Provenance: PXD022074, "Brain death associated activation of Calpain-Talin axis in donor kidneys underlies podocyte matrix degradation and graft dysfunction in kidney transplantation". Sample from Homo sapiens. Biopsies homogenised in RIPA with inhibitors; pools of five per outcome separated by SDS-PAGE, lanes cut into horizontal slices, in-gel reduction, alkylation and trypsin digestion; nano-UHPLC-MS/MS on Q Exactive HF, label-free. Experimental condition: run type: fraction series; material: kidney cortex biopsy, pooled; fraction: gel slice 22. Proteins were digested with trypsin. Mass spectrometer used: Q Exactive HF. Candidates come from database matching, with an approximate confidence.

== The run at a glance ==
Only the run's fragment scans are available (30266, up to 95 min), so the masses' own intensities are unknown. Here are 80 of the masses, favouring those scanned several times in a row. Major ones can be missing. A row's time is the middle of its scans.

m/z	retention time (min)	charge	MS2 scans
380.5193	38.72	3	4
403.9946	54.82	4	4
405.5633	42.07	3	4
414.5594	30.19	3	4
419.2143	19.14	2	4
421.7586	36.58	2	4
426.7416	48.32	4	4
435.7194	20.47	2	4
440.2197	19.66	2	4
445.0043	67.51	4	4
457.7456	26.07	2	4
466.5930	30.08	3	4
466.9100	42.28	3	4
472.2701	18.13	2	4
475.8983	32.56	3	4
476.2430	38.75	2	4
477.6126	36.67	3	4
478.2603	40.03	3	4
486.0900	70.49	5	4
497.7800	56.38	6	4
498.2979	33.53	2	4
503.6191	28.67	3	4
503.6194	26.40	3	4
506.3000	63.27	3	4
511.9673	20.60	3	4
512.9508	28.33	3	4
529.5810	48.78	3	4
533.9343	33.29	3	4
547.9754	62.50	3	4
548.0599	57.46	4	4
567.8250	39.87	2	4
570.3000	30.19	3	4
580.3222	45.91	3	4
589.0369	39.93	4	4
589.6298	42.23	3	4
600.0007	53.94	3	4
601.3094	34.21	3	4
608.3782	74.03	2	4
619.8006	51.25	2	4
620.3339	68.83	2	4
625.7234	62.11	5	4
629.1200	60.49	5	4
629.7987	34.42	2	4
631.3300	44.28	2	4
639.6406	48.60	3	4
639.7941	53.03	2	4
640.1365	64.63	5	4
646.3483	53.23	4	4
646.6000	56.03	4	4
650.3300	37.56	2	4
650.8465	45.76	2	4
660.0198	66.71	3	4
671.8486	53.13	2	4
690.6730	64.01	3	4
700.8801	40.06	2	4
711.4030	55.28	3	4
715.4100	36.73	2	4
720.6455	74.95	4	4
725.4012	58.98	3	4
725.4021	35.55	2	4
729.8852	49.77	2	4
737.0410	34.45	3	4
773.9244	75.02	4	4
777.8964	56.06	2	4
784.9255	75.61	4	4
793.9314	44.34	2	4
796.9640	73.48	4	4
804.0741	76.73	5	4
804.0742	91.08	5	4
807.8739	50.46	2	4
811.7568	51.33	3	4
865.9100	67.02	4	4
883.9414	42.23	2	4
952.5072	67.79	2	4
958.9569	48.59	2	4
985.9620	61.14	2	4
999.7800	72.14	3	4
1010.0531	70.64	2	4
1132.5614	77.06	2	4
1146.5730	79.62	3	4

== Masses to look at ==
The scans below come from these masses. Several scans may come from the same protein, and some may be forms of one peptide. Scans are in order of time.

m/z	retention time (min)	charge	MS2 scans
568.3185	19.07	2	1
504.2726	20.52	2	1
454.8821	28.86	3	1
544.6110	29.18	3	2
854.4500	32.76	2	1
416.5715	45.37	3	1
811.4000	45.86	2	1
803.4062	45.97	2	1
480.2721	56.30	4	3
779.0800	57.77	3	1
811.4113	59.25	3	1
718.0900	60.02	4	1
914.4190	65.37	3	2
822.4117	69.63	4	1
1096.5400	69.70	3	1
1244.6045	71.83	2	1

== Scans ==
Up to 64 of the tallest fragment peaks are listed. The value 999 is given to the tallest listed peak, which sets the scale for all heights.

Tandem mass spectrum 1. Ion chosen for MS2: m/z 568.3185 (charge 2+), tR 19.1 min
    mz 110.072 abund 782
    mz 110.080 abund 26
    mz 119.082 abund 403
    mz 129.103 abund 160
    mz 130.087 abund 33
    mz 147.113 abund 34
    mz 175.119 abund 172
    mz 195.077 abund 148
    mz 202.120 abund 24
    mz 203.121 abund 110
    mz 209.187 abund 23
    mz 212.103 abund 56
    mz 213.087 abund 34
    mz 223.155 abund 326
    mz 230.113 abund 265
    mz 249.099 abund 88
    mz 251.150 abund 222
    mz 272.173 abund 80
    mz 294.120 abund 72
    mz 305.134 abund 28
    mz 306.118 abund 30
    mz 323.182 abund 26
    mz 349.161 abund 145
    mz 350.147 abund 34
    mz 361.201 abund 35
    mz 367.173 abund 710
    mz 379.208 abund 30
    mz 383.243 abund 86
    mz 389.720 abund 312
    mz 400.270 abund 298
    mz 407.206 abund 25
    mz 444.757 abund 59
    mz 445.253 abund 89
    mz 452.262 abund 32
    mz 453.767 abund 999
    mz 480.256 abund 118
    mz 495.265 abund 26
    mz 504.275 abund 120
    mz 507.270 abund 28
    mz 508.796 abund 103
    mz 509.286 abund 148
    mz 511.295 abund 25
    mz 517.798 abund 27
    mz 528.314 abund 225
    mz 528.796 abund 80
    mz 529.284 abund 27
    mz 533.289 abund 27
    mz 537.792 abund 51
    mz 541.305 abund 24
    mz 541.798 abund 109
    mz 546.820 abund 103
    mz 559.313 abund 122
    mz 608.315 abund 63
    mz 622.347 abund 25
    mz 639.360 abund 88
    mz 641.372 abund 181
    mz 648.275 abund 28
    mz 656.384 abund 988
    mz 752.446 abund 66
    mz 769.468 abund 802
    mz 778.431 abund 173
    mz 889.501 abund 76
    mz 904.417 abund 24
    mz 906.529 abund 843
Assignment: TQHIQQPRK (confidence 99%)
Annotation: 110.072 Imm-H, 129.103 y1-H2O, 130.087 y1-NH3, 147.113 y1, 202.120 a2, 212.103 b2-H2O, 213.087 b2-NH3, 223.155 HI-CO internal, 230.113 b2, 251.150 HI internal, 349.161 b3-H2O, 350.147 b3-NH3, 367.173 b3, 379.208 QHI internal, 383.243 y3-NH3, 400.270 y3, 445.253 y7-NH3(2+), 452.262 a4, 453.767 y7(2+), 480.256 b4, 495.265 b8(2+), 507.270 QHIQ internal, 509.286 y8-NH3(2+), 511.295 y4-NH3, 517.798 y8(2+), 559.313 p-H2O(2+), 608.315 b5, 639.360 y5-NH3, 656.384 y5, 752.446 y6-NH3, 769.468 y6, 889.501 y7-NH3, 906.529 y7

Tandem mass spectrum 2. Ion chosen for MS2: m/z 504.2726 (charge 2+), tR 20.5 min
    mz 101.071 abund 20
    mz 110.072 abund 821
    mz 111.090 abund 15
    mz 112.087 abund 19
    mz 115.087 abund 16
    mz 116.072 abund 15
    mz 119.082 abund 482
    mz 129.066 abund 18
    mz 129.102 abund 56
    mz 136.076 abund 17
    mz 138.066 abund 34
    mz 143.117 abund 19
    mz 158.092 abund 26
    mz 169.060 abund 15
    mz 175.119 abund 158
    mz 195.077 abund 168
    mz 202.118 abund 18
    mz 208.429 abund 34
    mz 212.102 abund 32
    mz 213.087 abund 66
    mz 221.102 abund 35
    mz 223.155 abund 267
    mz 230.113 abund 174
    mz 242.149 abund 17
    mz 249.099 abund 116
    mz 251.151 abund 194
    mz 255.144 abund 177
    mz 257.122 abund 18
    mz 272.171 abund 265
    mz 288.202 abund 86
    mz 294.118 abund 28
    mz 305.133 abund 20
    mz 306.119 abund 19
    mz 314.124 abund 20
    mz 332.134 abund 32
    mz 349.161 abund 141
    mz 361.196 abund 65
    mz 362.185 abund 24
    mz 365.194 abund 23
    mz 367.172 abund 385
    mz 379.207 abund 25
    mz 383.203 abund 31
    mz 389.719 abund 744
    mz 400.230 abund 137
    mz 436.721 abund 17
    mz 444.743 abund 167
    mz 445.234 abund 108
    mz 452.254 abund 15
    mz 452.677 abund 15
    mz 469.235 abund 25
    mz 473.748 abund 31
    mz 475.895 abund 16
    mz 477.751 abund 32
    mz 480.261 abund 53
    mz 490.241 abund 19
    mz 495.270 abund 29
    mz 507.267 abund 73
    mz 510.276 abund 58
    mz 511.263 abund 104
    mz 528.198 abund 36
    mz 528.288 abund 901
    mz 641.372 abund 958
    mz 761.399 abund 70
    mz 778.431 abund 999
Against scan 1, this peptide measures about 128.09 Da lighter. Shared peaks include that scan's b2 and b3. Shifted by that mass, divided by the ion's charge: scan 1's y3 to 272.171 (y2 here), y5 to 528.288 (y4 here), y6 to 641.372 (y5 here), y7 to 778.431 (y6 here), y7(2+) to 389.719 (y6(2+) here).
Assignment: TQHIQQPR (confidence 99%)
Annotation: 101.071 Imm-Q, 110.072 Imm-H, 112.087 Imm-R-NH3, 158.092 y1-NH3, 175.119 y1, 202.118 a2, 212.102 b2-H2O, 213.087 b2-NH3, 223.155 HI-CO internal, 230.113 b2, 242.149 IQ internal, 251.151 HI internal, 255.144 y2-NH3, 257.122 QQ internal, 272.171 y2, 349.161 b3-H2O, 367.172 b3, 379.207 QHI internal, 383.203 y3-NH3, 389.719 y6(2+), 400.230 y3, 445.234 y7-NH3(2+), 495.270 p-H2O(2+), 507.267 QHIQ internal, 510.276 y4-H2O, 511.263 y4-NH3, 528.288 y4, 641.372 y5, 761.399 y6-NH3, 778.431 y6

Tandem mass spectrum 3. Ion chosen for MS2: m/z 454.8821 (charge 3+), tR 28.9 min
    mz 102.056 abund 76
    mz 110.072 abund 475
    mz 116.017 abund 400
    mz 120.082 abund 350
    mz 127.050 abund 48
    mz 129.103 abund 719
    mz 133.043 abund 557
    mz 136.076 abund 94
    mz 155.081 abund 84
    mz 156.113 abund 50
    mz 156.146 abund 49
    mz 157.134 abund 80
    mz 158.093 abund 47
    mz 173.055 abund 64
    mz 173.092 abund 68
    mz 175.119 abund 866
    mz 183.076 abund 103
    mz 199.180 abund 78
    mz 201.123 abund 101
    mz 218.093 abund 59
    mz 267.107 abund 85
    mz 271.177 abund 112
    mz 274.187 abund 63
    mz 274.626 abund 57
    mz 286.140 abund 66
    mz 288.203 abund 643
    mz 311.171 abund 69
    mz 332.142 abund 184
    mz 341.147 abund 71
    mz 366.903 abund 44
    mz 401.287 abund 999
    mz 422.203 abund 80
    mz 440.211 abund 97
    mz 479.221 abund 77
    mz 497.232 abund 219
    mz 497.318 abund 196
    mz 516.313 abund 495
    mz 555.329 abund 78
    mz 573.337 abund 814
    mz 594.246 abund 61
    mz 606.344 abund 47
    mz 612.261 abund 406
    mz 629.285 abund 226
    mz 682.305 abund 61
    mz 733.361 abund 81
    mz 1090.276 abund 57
Assignment: EAKEGDC(+57.02)GDILR (confidence 99%)
Annotation: 102.056 a1, 133.043 Imm-C(cam), 158.093 y1-NH3, 173.055 GD internal, 173.092 a2, 175.119 y1, 183.076 b2-H2O, 271.177 y2-NH3, 286.140 GDI internal, 288.203 y2, 311.171 b3-H2O, 401.287 y3, 440.211 b4-H2O, 497.232 b5-H2O, 516.313 y4, 555.329 y5-H2O, 573.337 y5, 612.261 b6-H2O, 733.361 y6

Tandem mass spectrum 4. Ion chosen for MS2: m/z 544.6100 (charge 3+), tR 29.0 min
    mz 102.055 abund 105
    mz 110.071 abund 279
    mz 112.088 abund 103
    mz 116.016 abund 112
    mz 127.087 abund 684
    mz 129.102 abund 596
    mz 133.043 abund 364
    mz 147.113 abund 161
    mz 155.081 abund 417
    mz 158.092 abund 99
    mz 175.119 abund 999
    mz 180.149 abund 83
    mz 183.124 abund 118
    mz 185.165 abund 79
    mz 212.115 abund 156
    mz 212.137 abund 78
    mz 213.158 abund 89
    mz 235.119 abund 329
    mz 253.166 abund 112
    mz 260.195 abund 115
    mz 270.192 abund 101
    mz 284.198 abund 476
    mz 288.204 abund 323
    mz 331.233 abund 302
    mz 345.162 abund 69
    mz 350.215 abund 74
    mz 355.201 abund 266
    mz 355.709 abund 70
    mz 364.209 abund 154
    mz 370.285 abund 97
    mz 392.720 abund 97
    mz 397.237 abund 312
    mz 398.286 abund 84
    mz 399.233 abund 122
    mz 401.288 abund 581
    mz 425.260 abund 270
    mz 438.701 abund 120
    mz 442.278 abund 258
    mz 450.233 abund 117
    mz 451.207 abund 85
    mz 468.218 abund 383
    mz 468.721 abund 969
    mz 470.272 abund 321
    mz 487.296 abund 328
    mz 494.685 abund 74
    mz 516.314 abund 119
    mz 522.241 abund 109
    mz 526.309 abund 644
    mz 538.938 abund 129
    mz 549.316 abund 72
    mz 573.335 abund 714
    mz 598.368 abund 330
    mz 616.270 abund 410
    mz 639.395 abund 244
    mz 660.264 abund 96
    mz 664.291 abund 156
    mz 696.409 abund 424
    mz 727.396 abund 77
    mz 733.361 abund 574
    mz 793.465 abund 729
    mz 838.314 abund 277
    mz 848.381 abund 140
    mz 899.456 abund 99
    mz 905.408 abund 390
Compared with scan 3, the neutral mass is about 269.18 Da heavier. Recurring here: scan 3's y1, y2, y3, y4, y5 and y6.
Assignment: IREAKEGDC(+57.02)GDILR (confidence 99%)
Annotation: 102.055 Imm-E, 112.088 Imm-R-NH3, 127.087 b2-NH3(2+), 133.043 Imm-C(cam), 158.092 y1-NH3, 175.119 y1, 253.166 b2-NH3, 270.192 b2, 288.204 y2, 355.201 b6-H2O(2+), 364.209 b6(2+), 392.720 b7(2+), 399.233 b3, 401.288 y3, 442.278 a4, 450.233 b8(2+), 470.272 b4, 516.314 y4, 538.938 p-NH3(3+), 573.335 y5, 598.368 b5, 616.270 b11(2+), 664.291 b12-NH3(2+), 733.361 y6, 848.381 y7, 899.456 b8, 905.408 y8

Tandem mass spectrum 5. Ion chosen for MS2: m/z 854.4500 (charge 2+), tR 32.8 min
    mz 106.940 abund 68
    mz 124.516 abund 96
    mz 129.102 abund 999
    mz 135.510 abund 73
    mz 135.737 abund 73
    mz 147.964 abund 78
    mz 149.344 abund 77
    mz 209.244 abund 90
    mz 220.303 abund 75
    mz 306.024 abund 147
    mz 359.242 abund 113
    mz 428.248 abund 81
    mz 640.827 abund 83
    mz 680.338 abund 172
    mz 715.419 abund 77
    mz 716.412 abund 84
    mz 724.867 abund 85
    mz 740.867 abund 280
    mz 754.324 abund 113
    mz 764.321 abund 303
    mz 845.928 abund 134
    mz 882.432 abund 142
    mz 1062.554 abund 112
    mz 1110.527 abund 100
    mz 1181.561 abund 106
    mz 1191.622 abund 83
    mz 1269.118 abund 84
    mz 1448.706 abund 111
Assignment: KVAEVALDKGC(+57.02)SQFR (confidence 90%)
Annotation: 428.248 b4, 640.827 y11(2+), 740.867 y13(2+), 754.324 y6, 845.928 p-NH3(2+), 882.432 y7, 1110.527 y9, 1181.561 y10

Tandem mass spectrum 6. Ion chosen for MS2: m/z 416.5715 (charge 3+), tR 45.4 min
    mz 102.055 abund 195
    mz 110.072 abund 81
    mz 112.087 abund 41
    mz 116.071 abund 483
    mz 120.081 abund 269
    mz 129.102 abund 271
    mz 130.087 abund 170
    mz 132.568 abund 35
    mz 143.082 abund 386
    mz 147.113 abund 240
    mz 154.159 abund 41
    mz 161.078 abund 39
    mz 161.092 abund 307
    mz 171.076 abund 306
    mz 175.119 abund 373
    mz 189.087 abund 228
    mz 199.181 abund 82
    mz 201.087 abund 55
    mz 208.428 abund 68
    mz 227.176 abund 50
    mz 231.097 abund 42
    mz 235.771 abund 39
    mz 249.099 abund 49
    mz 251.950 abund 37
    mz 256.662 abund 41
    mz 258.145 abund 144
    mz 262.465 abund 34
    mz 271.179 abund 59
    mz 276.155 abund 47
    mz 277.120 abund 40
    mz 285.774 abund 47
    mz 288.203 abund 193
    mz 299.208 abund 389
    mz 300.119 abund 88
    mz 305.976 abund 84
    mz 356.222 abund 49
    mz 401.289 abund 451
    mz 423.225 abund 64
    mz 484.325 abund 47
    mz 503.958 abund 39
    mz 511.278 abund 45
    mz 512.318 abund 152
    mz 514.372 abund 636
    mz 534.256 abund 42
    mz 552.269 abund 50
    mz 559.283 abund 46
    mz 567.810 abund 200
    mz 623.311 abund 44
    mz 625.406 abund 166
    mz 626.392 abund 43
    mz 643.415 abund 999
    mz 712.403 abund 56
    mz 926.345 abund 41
Assignment: LIRELAEFEK (confidence 99%)
Annotation: 102.055 Imm-E, 112.087 Imm-R-NH3, 120.081 Imm-F, 129.102 y1-H2O, 130.087 y1-NH3, 147.113 y1, 199.181 a2, 227.176 b2, 256.662 b4(2+), 258.145 y2-H2O, 276.155 y2, 423.225 y3, 484.325 a4, 511.278 y8(2+), 512.318 b4, 534.256 y4-H2O, 552.269 y4, 567.810 y9(2+), 623.311 y5, 625.406 b5

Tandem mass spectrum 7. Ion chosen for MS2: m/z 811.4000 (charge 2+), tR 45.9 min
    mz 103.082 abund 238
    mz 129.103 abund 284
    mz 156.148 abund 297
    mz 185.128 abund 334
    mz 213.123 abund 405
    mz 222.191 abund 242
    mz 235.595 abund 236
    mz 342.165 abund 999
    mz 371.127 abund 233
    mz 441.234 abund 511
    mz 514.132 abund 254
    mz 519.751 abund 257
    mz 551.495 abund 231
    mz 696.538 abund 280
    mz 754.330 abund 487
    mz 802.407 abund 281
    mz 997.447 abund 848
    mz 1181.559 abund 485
Assignment: (+42.01)-VAEVALDKGC(+57.02)SQFR (confidence 40%); or another sequence or form (confidence 60%)
Annotation: 185.128 a2, 213.123 b2, 342.165 b3, 441.234 b4, 754.330 y6, 802.407 p-H2O(2+), 997.447 y8, 1181.559 y10

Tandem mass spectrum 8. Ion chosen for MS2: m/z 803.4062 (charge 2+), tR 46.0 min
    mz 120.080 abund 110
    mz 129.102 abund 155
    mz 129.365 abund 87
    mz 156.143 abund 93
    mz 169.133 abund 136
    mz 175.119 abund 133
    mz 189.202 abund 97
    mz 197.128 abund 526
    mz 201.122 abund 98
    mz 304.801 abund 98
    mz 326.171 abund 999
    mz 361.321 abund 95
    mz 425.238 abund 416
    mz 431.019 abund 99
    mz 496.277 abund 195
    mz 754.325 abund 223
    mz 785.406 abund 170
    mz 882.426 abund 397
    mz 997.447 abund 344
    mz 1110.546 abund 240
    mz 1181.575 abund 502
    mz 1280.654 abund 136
Compared with scan 5, this peptide measures about 102.09 Da lighter. Recurring here: that scan's y6, y7, y9 and y10.
Assignment: (+26.02)-VAEVALDKGC(+57.02)SQFR (confidence 90%)
Annotation: 120.080 Imm-F, 169.133 a2, 175.119 y1, 197.128 b2, 326.171 b3, 425.238 b4, 496.277 b5, 754.325 y6, 882.426 y7, 997.447 y8, 1110.546 y9, 1181.575 y10, 1280.654 y11

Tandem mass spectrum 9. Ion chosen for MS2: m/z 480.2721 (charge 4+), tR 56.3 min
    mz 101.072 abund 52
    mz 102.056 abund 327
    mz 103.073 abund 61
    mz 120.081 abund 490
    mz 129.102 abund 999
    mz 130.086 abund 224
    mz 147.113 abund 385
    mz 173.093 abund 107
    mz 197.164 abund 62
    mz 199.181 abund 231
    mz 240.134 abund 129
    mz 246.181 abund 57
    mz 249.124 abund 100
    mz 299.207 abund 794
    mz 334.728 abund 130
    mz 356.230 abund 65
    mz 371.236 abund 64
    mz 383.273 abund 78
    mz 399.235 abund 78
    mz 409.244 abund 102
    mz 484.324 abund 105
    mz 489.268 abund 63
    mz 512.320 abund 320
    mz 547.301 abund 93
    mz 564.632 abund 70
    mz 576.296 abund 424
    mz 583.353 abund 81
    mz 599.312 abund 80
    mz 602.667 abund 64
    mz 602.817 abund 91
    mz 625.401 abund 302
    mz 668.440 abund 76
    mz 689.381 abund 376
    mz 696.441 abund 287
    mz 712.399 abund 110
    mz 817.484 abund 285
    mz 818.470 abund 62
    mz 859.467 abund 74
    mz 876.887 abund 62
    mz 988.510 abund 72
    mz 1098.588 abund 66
Compared with scan 6, the neutral mass is about 670.37 Da heavier. Shared peaks include scan 6's b4, b5 and y1.
Assignment: LIRELAEFEKLSDQVK (confidence 99%)
Annotation: 101.072 Imm-Q, 102.056 Imm-E, 120.081 Imm-F, 129.102 y1-H2O, 130.086 y1-NH3, 147.113 y1, 199.181 a2, 246.181 y2, 356.230 y3-H2O, 383.273 b3, 399.235 IRE internal, 409.244 y7(2+), 484.324 a4, 489.268 y4, 512.320 b4, 547.301 y9(2+), 564.632 y14(3+), 576.296 y5, 602.817 y10-H2O(2+), 625.401 b5, 689.381 y6, 696.441 b6, 817.484 y7

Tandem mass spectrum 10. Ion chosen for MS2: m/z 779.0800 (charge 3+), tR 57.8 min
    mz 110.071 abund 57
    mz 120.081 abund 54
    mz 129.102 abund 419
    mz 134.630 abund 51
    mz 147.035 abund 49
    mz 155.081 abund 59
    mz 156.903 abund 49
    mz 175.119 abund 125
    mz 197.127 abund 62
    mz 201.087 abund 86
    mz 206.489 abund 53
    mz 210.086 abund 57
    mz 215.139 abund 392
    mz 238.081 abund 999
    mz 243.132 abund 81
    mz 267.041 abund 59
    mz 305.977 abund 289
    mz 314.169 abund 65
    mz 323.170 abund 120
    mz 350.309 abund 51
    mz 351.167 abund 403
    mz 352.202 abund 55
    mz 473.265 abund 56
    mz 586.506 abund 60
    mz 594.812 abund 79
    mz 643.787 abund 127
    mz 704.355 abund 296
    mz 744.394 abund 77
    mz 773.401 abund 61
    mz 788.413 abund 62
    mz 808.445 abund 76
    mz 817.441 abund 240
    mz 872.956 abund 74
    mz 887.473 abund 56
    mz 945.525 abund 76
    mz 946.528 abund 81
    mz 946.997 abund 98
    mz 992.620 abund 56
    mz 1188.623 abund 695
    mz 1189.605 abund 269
Assignment: ELAEFEKLSDQVKISEEALR picked at isotope +1 (confidence 90%)
Annotation: 120.081 Imm-F, 175.119 y1, 215.139 a2, 243.132 b2, 314.169 b3, 473.265 y8(2+), 704.355 y6, 744.394 y13(2+), 808.445 y14(2+), 817.441 y7, 872.956 y15(2+), 945.525 y8, 946.528 y16(2+)

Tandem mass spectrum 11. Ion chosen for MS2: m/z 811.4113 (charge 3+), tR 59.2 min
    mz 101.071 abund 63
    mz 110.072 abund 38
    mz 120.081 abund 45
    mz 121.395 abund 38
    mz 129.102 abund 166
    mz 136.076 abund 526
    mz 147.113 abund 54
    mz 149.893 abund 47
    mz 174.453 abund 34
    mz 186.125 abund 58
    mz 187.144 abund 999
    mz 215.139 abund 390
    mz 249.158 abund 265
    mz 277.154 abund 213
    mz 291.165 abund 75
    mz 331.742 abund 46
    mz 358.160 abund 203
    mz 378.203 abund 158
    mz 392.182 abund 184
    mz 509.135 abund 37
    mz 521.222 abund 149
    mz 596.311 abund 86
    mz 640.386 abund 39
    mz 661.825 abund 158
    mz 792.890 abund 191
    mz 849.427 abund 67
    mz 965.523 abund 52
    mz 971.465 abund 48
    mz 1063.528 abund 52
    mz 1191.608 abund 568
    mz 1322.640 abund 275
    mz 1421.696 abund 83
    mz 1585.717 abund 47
Assignment: TIYLEDIYVMPEYRGQGIGSK (confidence 99%)
Annotation: 101.071 Imm-Q, 129.102 y1-H2O, 136.076 Imm-Y, 147.113 y1, 187.144 a2, 215.139 b2, 249.158 IY-CO internal, 277.154 IY internal, 291.165 y3, 358.160 LED internal, 378.203 b3, 392.182 DIY internal, 521.222 YLED internal, 596.311 y11(2+), 661.825 y12(2+), 792.890 y14(2+), 849.427 y15(2+), 965.523 y9, 971.465 y17(2+), 1191.608 y11, 1322.640 y12, 1421.696 y13

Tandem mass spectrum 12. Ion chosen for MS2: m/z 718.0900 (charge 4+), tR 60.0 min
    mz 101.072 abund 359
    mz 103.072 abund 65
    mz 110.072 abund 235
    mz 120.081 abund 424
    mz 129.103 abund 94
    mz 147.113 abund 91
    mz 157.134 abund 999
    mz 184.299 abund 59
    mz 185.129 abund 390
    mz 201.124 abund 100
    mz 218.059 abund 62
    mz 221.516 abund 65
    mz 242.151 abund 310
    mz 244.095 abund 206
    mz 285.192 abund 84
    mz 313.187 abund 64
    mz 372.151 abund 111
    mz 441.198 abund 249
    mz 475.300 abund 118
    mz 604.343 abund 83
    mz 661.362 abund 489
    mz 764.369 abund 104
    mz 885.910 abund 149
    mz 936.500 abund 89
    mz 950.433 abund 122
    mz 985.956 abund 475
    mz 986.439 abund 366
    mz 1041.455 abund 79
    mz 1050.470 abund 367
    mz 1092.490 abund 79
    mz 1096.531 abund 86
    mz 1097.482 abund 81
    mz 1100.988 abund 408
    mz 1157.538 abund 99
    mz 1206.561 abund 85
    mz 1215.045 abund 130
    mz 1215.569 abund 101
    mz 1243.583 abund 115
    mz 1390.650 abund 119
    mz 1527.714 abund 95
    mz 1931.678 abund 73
Assignment: ALGAQDLTEAEGWHFFC(+57.02)FQGEATRK (confidence 99%)
Annotation: 101.072 Imm-Q, 110.072 Imm-H, 120.081 Imm-F, 129.103 y1-H2O, 147.113 y1, 157.134 a2, 185.129 b2, 242.151 b3, 285.192 a4, 313.187 b4, 372.151 GAQD internal, 475.300 y4, 604.343 y5, 661.362 y6, 764.369 y12(2+), 885.910 y14(2+), 936.500 y8, 950.433 y15(2+), 985.956 y16(2+), 1041.455 y17-H2O(2+), 1050.470 y17(2+), 1092.490 y18-NH3(2+), 1096.531 y9, 1100.988 y18(2+), 1157.538 y19(2+), 1206.561 y20-NH3(2+), 1215.045 y20(2+), 1243.583 y10, 1390.650 y11, 1527.714 y12

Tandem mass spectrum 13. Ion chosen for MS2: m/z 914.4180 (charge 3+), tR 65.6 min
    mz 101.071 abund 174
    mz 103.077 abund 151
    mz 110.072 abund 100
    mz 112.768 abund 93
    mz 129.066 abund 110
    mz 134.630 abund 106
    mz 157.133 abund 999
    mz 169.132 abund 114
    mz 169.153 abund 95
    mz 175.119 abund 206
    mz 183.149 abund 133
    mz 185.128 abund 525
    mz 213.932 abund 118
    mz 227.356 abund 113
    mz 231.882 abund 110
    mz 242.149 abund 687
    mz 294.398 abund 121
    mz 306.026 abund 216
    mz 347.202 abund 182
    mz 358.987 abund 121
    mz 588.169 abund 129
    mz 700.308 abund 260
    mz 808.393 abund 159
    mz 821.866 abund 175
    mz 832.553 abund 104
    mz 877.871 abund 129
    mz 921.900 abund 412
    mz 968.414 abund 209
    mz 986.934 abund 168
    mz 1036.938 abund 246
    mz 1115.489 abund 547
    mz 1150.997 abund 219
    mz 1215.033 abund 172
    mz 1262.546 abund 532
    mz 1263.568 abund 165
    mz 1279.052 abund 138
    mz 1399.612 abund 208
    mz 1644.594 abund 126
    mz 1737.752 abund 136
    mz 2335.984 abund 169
Compared with scan 12, this peptide measures about 128.10 Da lighter. The peaks in common include that scan's b2 and b3. Shifted by that mass: scan 12's y4 to 347.202 (y3 here), y8 to 808.393 (y7 here), y9 to 968.414 (y8 here), y10 to 1115.489 (y9 here), y11 to 1262.546 (y10 here).
Assignment: ALGAQDLTEAEGWHFFC(+57.02)FQGEATR (confidence 99%)
Annotation: 101.071 Imm-Q, 110.072 Imm-H, 129.066 GA internal, 157.133 a2, 175.119 y1, 185.128 b2, 242.149 b3, 347.202 y3, 700.308 y11(2+), 808.393 y7, 821.866 y13(2+), 877.871 y14-NH3(2+), 921.900 y15(2+), 968.414 y8, 1036.938 y17(2+), 1115.489 y9, 1150.997 y19(2+), 1215.033 y20(2+), 1262.546 y10, 1279.052 y22(2+), 1399.612 y11

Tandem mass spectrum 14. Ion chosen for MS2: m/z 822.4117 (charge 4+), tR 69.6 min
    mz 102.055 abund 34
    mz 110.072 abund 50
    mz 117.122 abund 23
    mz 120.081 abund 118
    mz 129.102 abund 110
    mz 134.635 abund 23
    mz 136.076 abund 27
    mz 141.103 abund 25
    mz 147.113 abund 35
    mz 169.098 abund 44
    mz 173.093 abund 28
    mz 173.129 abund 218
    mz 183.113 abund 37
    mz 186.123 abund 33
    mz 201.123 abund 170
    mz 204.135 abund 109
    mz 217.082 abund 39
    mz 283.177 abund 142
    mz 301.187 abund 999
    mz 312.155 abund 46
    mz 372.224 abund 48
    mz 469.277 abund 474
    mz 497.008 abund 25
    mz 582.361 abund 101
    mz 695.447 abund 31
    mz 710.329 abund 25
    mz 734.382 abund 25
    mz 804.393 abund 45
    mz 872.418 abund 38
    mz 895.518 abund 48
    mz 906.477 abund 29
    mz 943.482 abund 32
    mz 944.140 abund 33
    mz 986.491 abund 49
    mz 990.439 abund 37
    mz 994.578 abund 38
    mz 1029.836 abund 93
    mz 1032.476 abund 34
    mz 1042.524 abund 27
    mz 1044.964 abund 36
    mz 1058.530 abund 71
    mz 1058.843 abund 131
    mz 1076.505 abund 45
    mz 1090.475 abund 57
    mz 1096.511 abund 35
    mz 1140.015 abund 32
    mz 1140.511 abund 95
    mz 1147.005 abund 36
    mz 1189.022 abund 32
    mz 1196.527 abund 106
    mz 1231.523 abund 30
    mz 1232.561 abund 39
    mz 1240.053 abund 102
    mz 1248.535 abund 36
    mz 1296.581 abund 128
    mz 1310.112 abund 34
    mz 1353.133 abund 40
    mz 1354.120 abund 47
Assignment: ISEEALRADGFGDNPFYHC(+57.02)LVAEILPAPGK (confidence 99%)
Annotation: 102.055 Imm-E, 110.072 Imm-H, 120.081 Imm-F, 129.102 y1-H2O, 136.076 Imm-Y, 141.103 PA-CO internal, 147.113 y1, 169.098 PA internal, 173.129 a2, 183.113 b2-H2O, 186.123 y2-H2O, 201.123 b2, 204.135 y2, 217.082 SE internal, 283.177 y3-H2O, 301.187 y3, 312.155 b3-H2O, 372.224 y4, 469.277 y5, 582.361 y6, 695.447 y7, 895.518 y9, 906.477 y16(2+), 943.482 y26(3+), 986.491 y27(3+), 994.578 y10, 1042.524 b10, 1058.530 y29(3+), 1090.475 b19(2+), 1147.005 b20(2+), 1296.581 b23(2+), 1353.133 b24(2+)

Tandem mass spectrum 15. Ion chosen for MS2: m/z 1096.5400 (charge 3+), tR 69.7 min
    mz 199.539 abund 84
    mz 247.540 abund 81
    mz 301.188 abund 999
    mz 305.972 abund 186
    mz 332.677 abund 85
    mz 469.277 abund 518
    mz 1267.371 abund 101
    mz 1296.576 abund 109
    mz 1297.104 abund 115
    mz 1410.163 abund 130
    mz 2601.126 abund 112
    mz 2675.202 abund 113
Assignment: ISEEALRADGFGDN(+0.98)PFYHC(+57.02)LVAEILPAPGK (confidence 50%); or ISEEALRADGFGDNPFYHC(+57.02)LVAEILPAPGK picked at isotope +1 (confidence 10%); or another sequence or form (confidence 40%)
Either deamidation, or the instrument picked a heavier isotope.
Annotation, taking the likeliest candidate: 301.188 y3, 469.277 y5, 1297.104 b23(2+), 1410.163 b25(2+)

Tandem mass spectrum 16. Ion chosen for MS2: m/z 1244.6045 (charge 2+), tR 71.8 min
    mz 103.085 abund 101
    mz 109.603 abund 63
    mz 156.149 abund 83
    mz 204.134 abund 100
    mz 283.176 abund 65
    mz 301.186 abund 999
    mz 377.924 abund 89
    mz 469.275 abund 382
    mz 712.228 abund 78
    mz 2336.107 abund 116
Against scan 14, this peptide measures about 798.42 Da lighter. Recurring here: scan 14's y2, y3 and y5.
Assignment: ADGFGDNPFYHC(+57.02)LVAEILPAPGK (confidence 60%); or another sequence or form (confidence 40%)
Annotation: 204.134 y2, 283.176 y3-H2O, 301.186 y3, 469.275 y5

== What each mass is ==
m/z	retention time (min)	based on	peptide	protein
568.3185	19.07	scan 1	TQHIQQPRK	DAP
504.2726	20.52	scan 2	TQHIQQPR	DAP
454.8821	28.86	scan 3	EAKEGDC(+57.02)GDILR	SAT2
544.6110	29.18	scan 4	IREAKEGDC(+57.02)GDILR	SAT2
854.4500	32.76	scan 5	KVAEVALDKGC(+57.02)SQFR	SAT2
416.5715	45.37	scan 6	LIRELAEFEK	SAT2
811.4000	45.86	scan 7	(+42.01)-VAEVALDKGC(+57.02)SQFR (only a guess)	SAT2, if the peptide is right
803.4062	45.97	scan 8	(+26.02)-VAEVALDKGC(+57.02)SQFR	SAT2
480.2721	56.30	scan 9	LIRELAEFEKLSDQVK	SAT2
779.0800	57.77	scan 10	ELAEFEKLSDQVKISEEALR picked at isotope +1	SAT2
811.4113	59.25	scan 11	TIYLEDIYVMPEYRGQGIGSK	SAT2
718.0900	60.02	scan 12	ALGAQDLTEAEGWHFFC(+57.02)FQGEATRK	SAT2
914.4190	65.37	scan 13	ALGAQDLTEAEGWHFFC(+57.02)FQGEATR	SAT2
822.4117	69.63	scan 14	ISEEALRADGFGDNPFYHC(+57.02)LVAEILPAPGK	SAT2
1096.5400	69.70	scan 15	ISEEALRADGFGDN(+0.98)PFYHC(+57.02)LVAEILPAPGK (uncertain)	SAT2, if the peptide is right
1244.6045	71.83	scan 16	ADGFGDNPFYHC(+57.02)LVAEILPAPGK (uncertain)	SAT2, if the peptide is right

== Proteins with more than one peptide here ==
- Scans 1 and 2: 2 peptides of Death-associated protein 1 (DAP, P51397). These scans cover residues 94-102 of its 102 residues.
- Scans 3, 4, 5, 6, 8, 9, 10, 11, 12, 13 and 14: 11 peptides of Thialysine N-epsilon-acetyltransferase (SAT2, Q96F10). These scans cover residues 6-65, 88-108, 112-126 and 142-166 of its 170 residues. Scans 7, 15 and 16 may belong here too.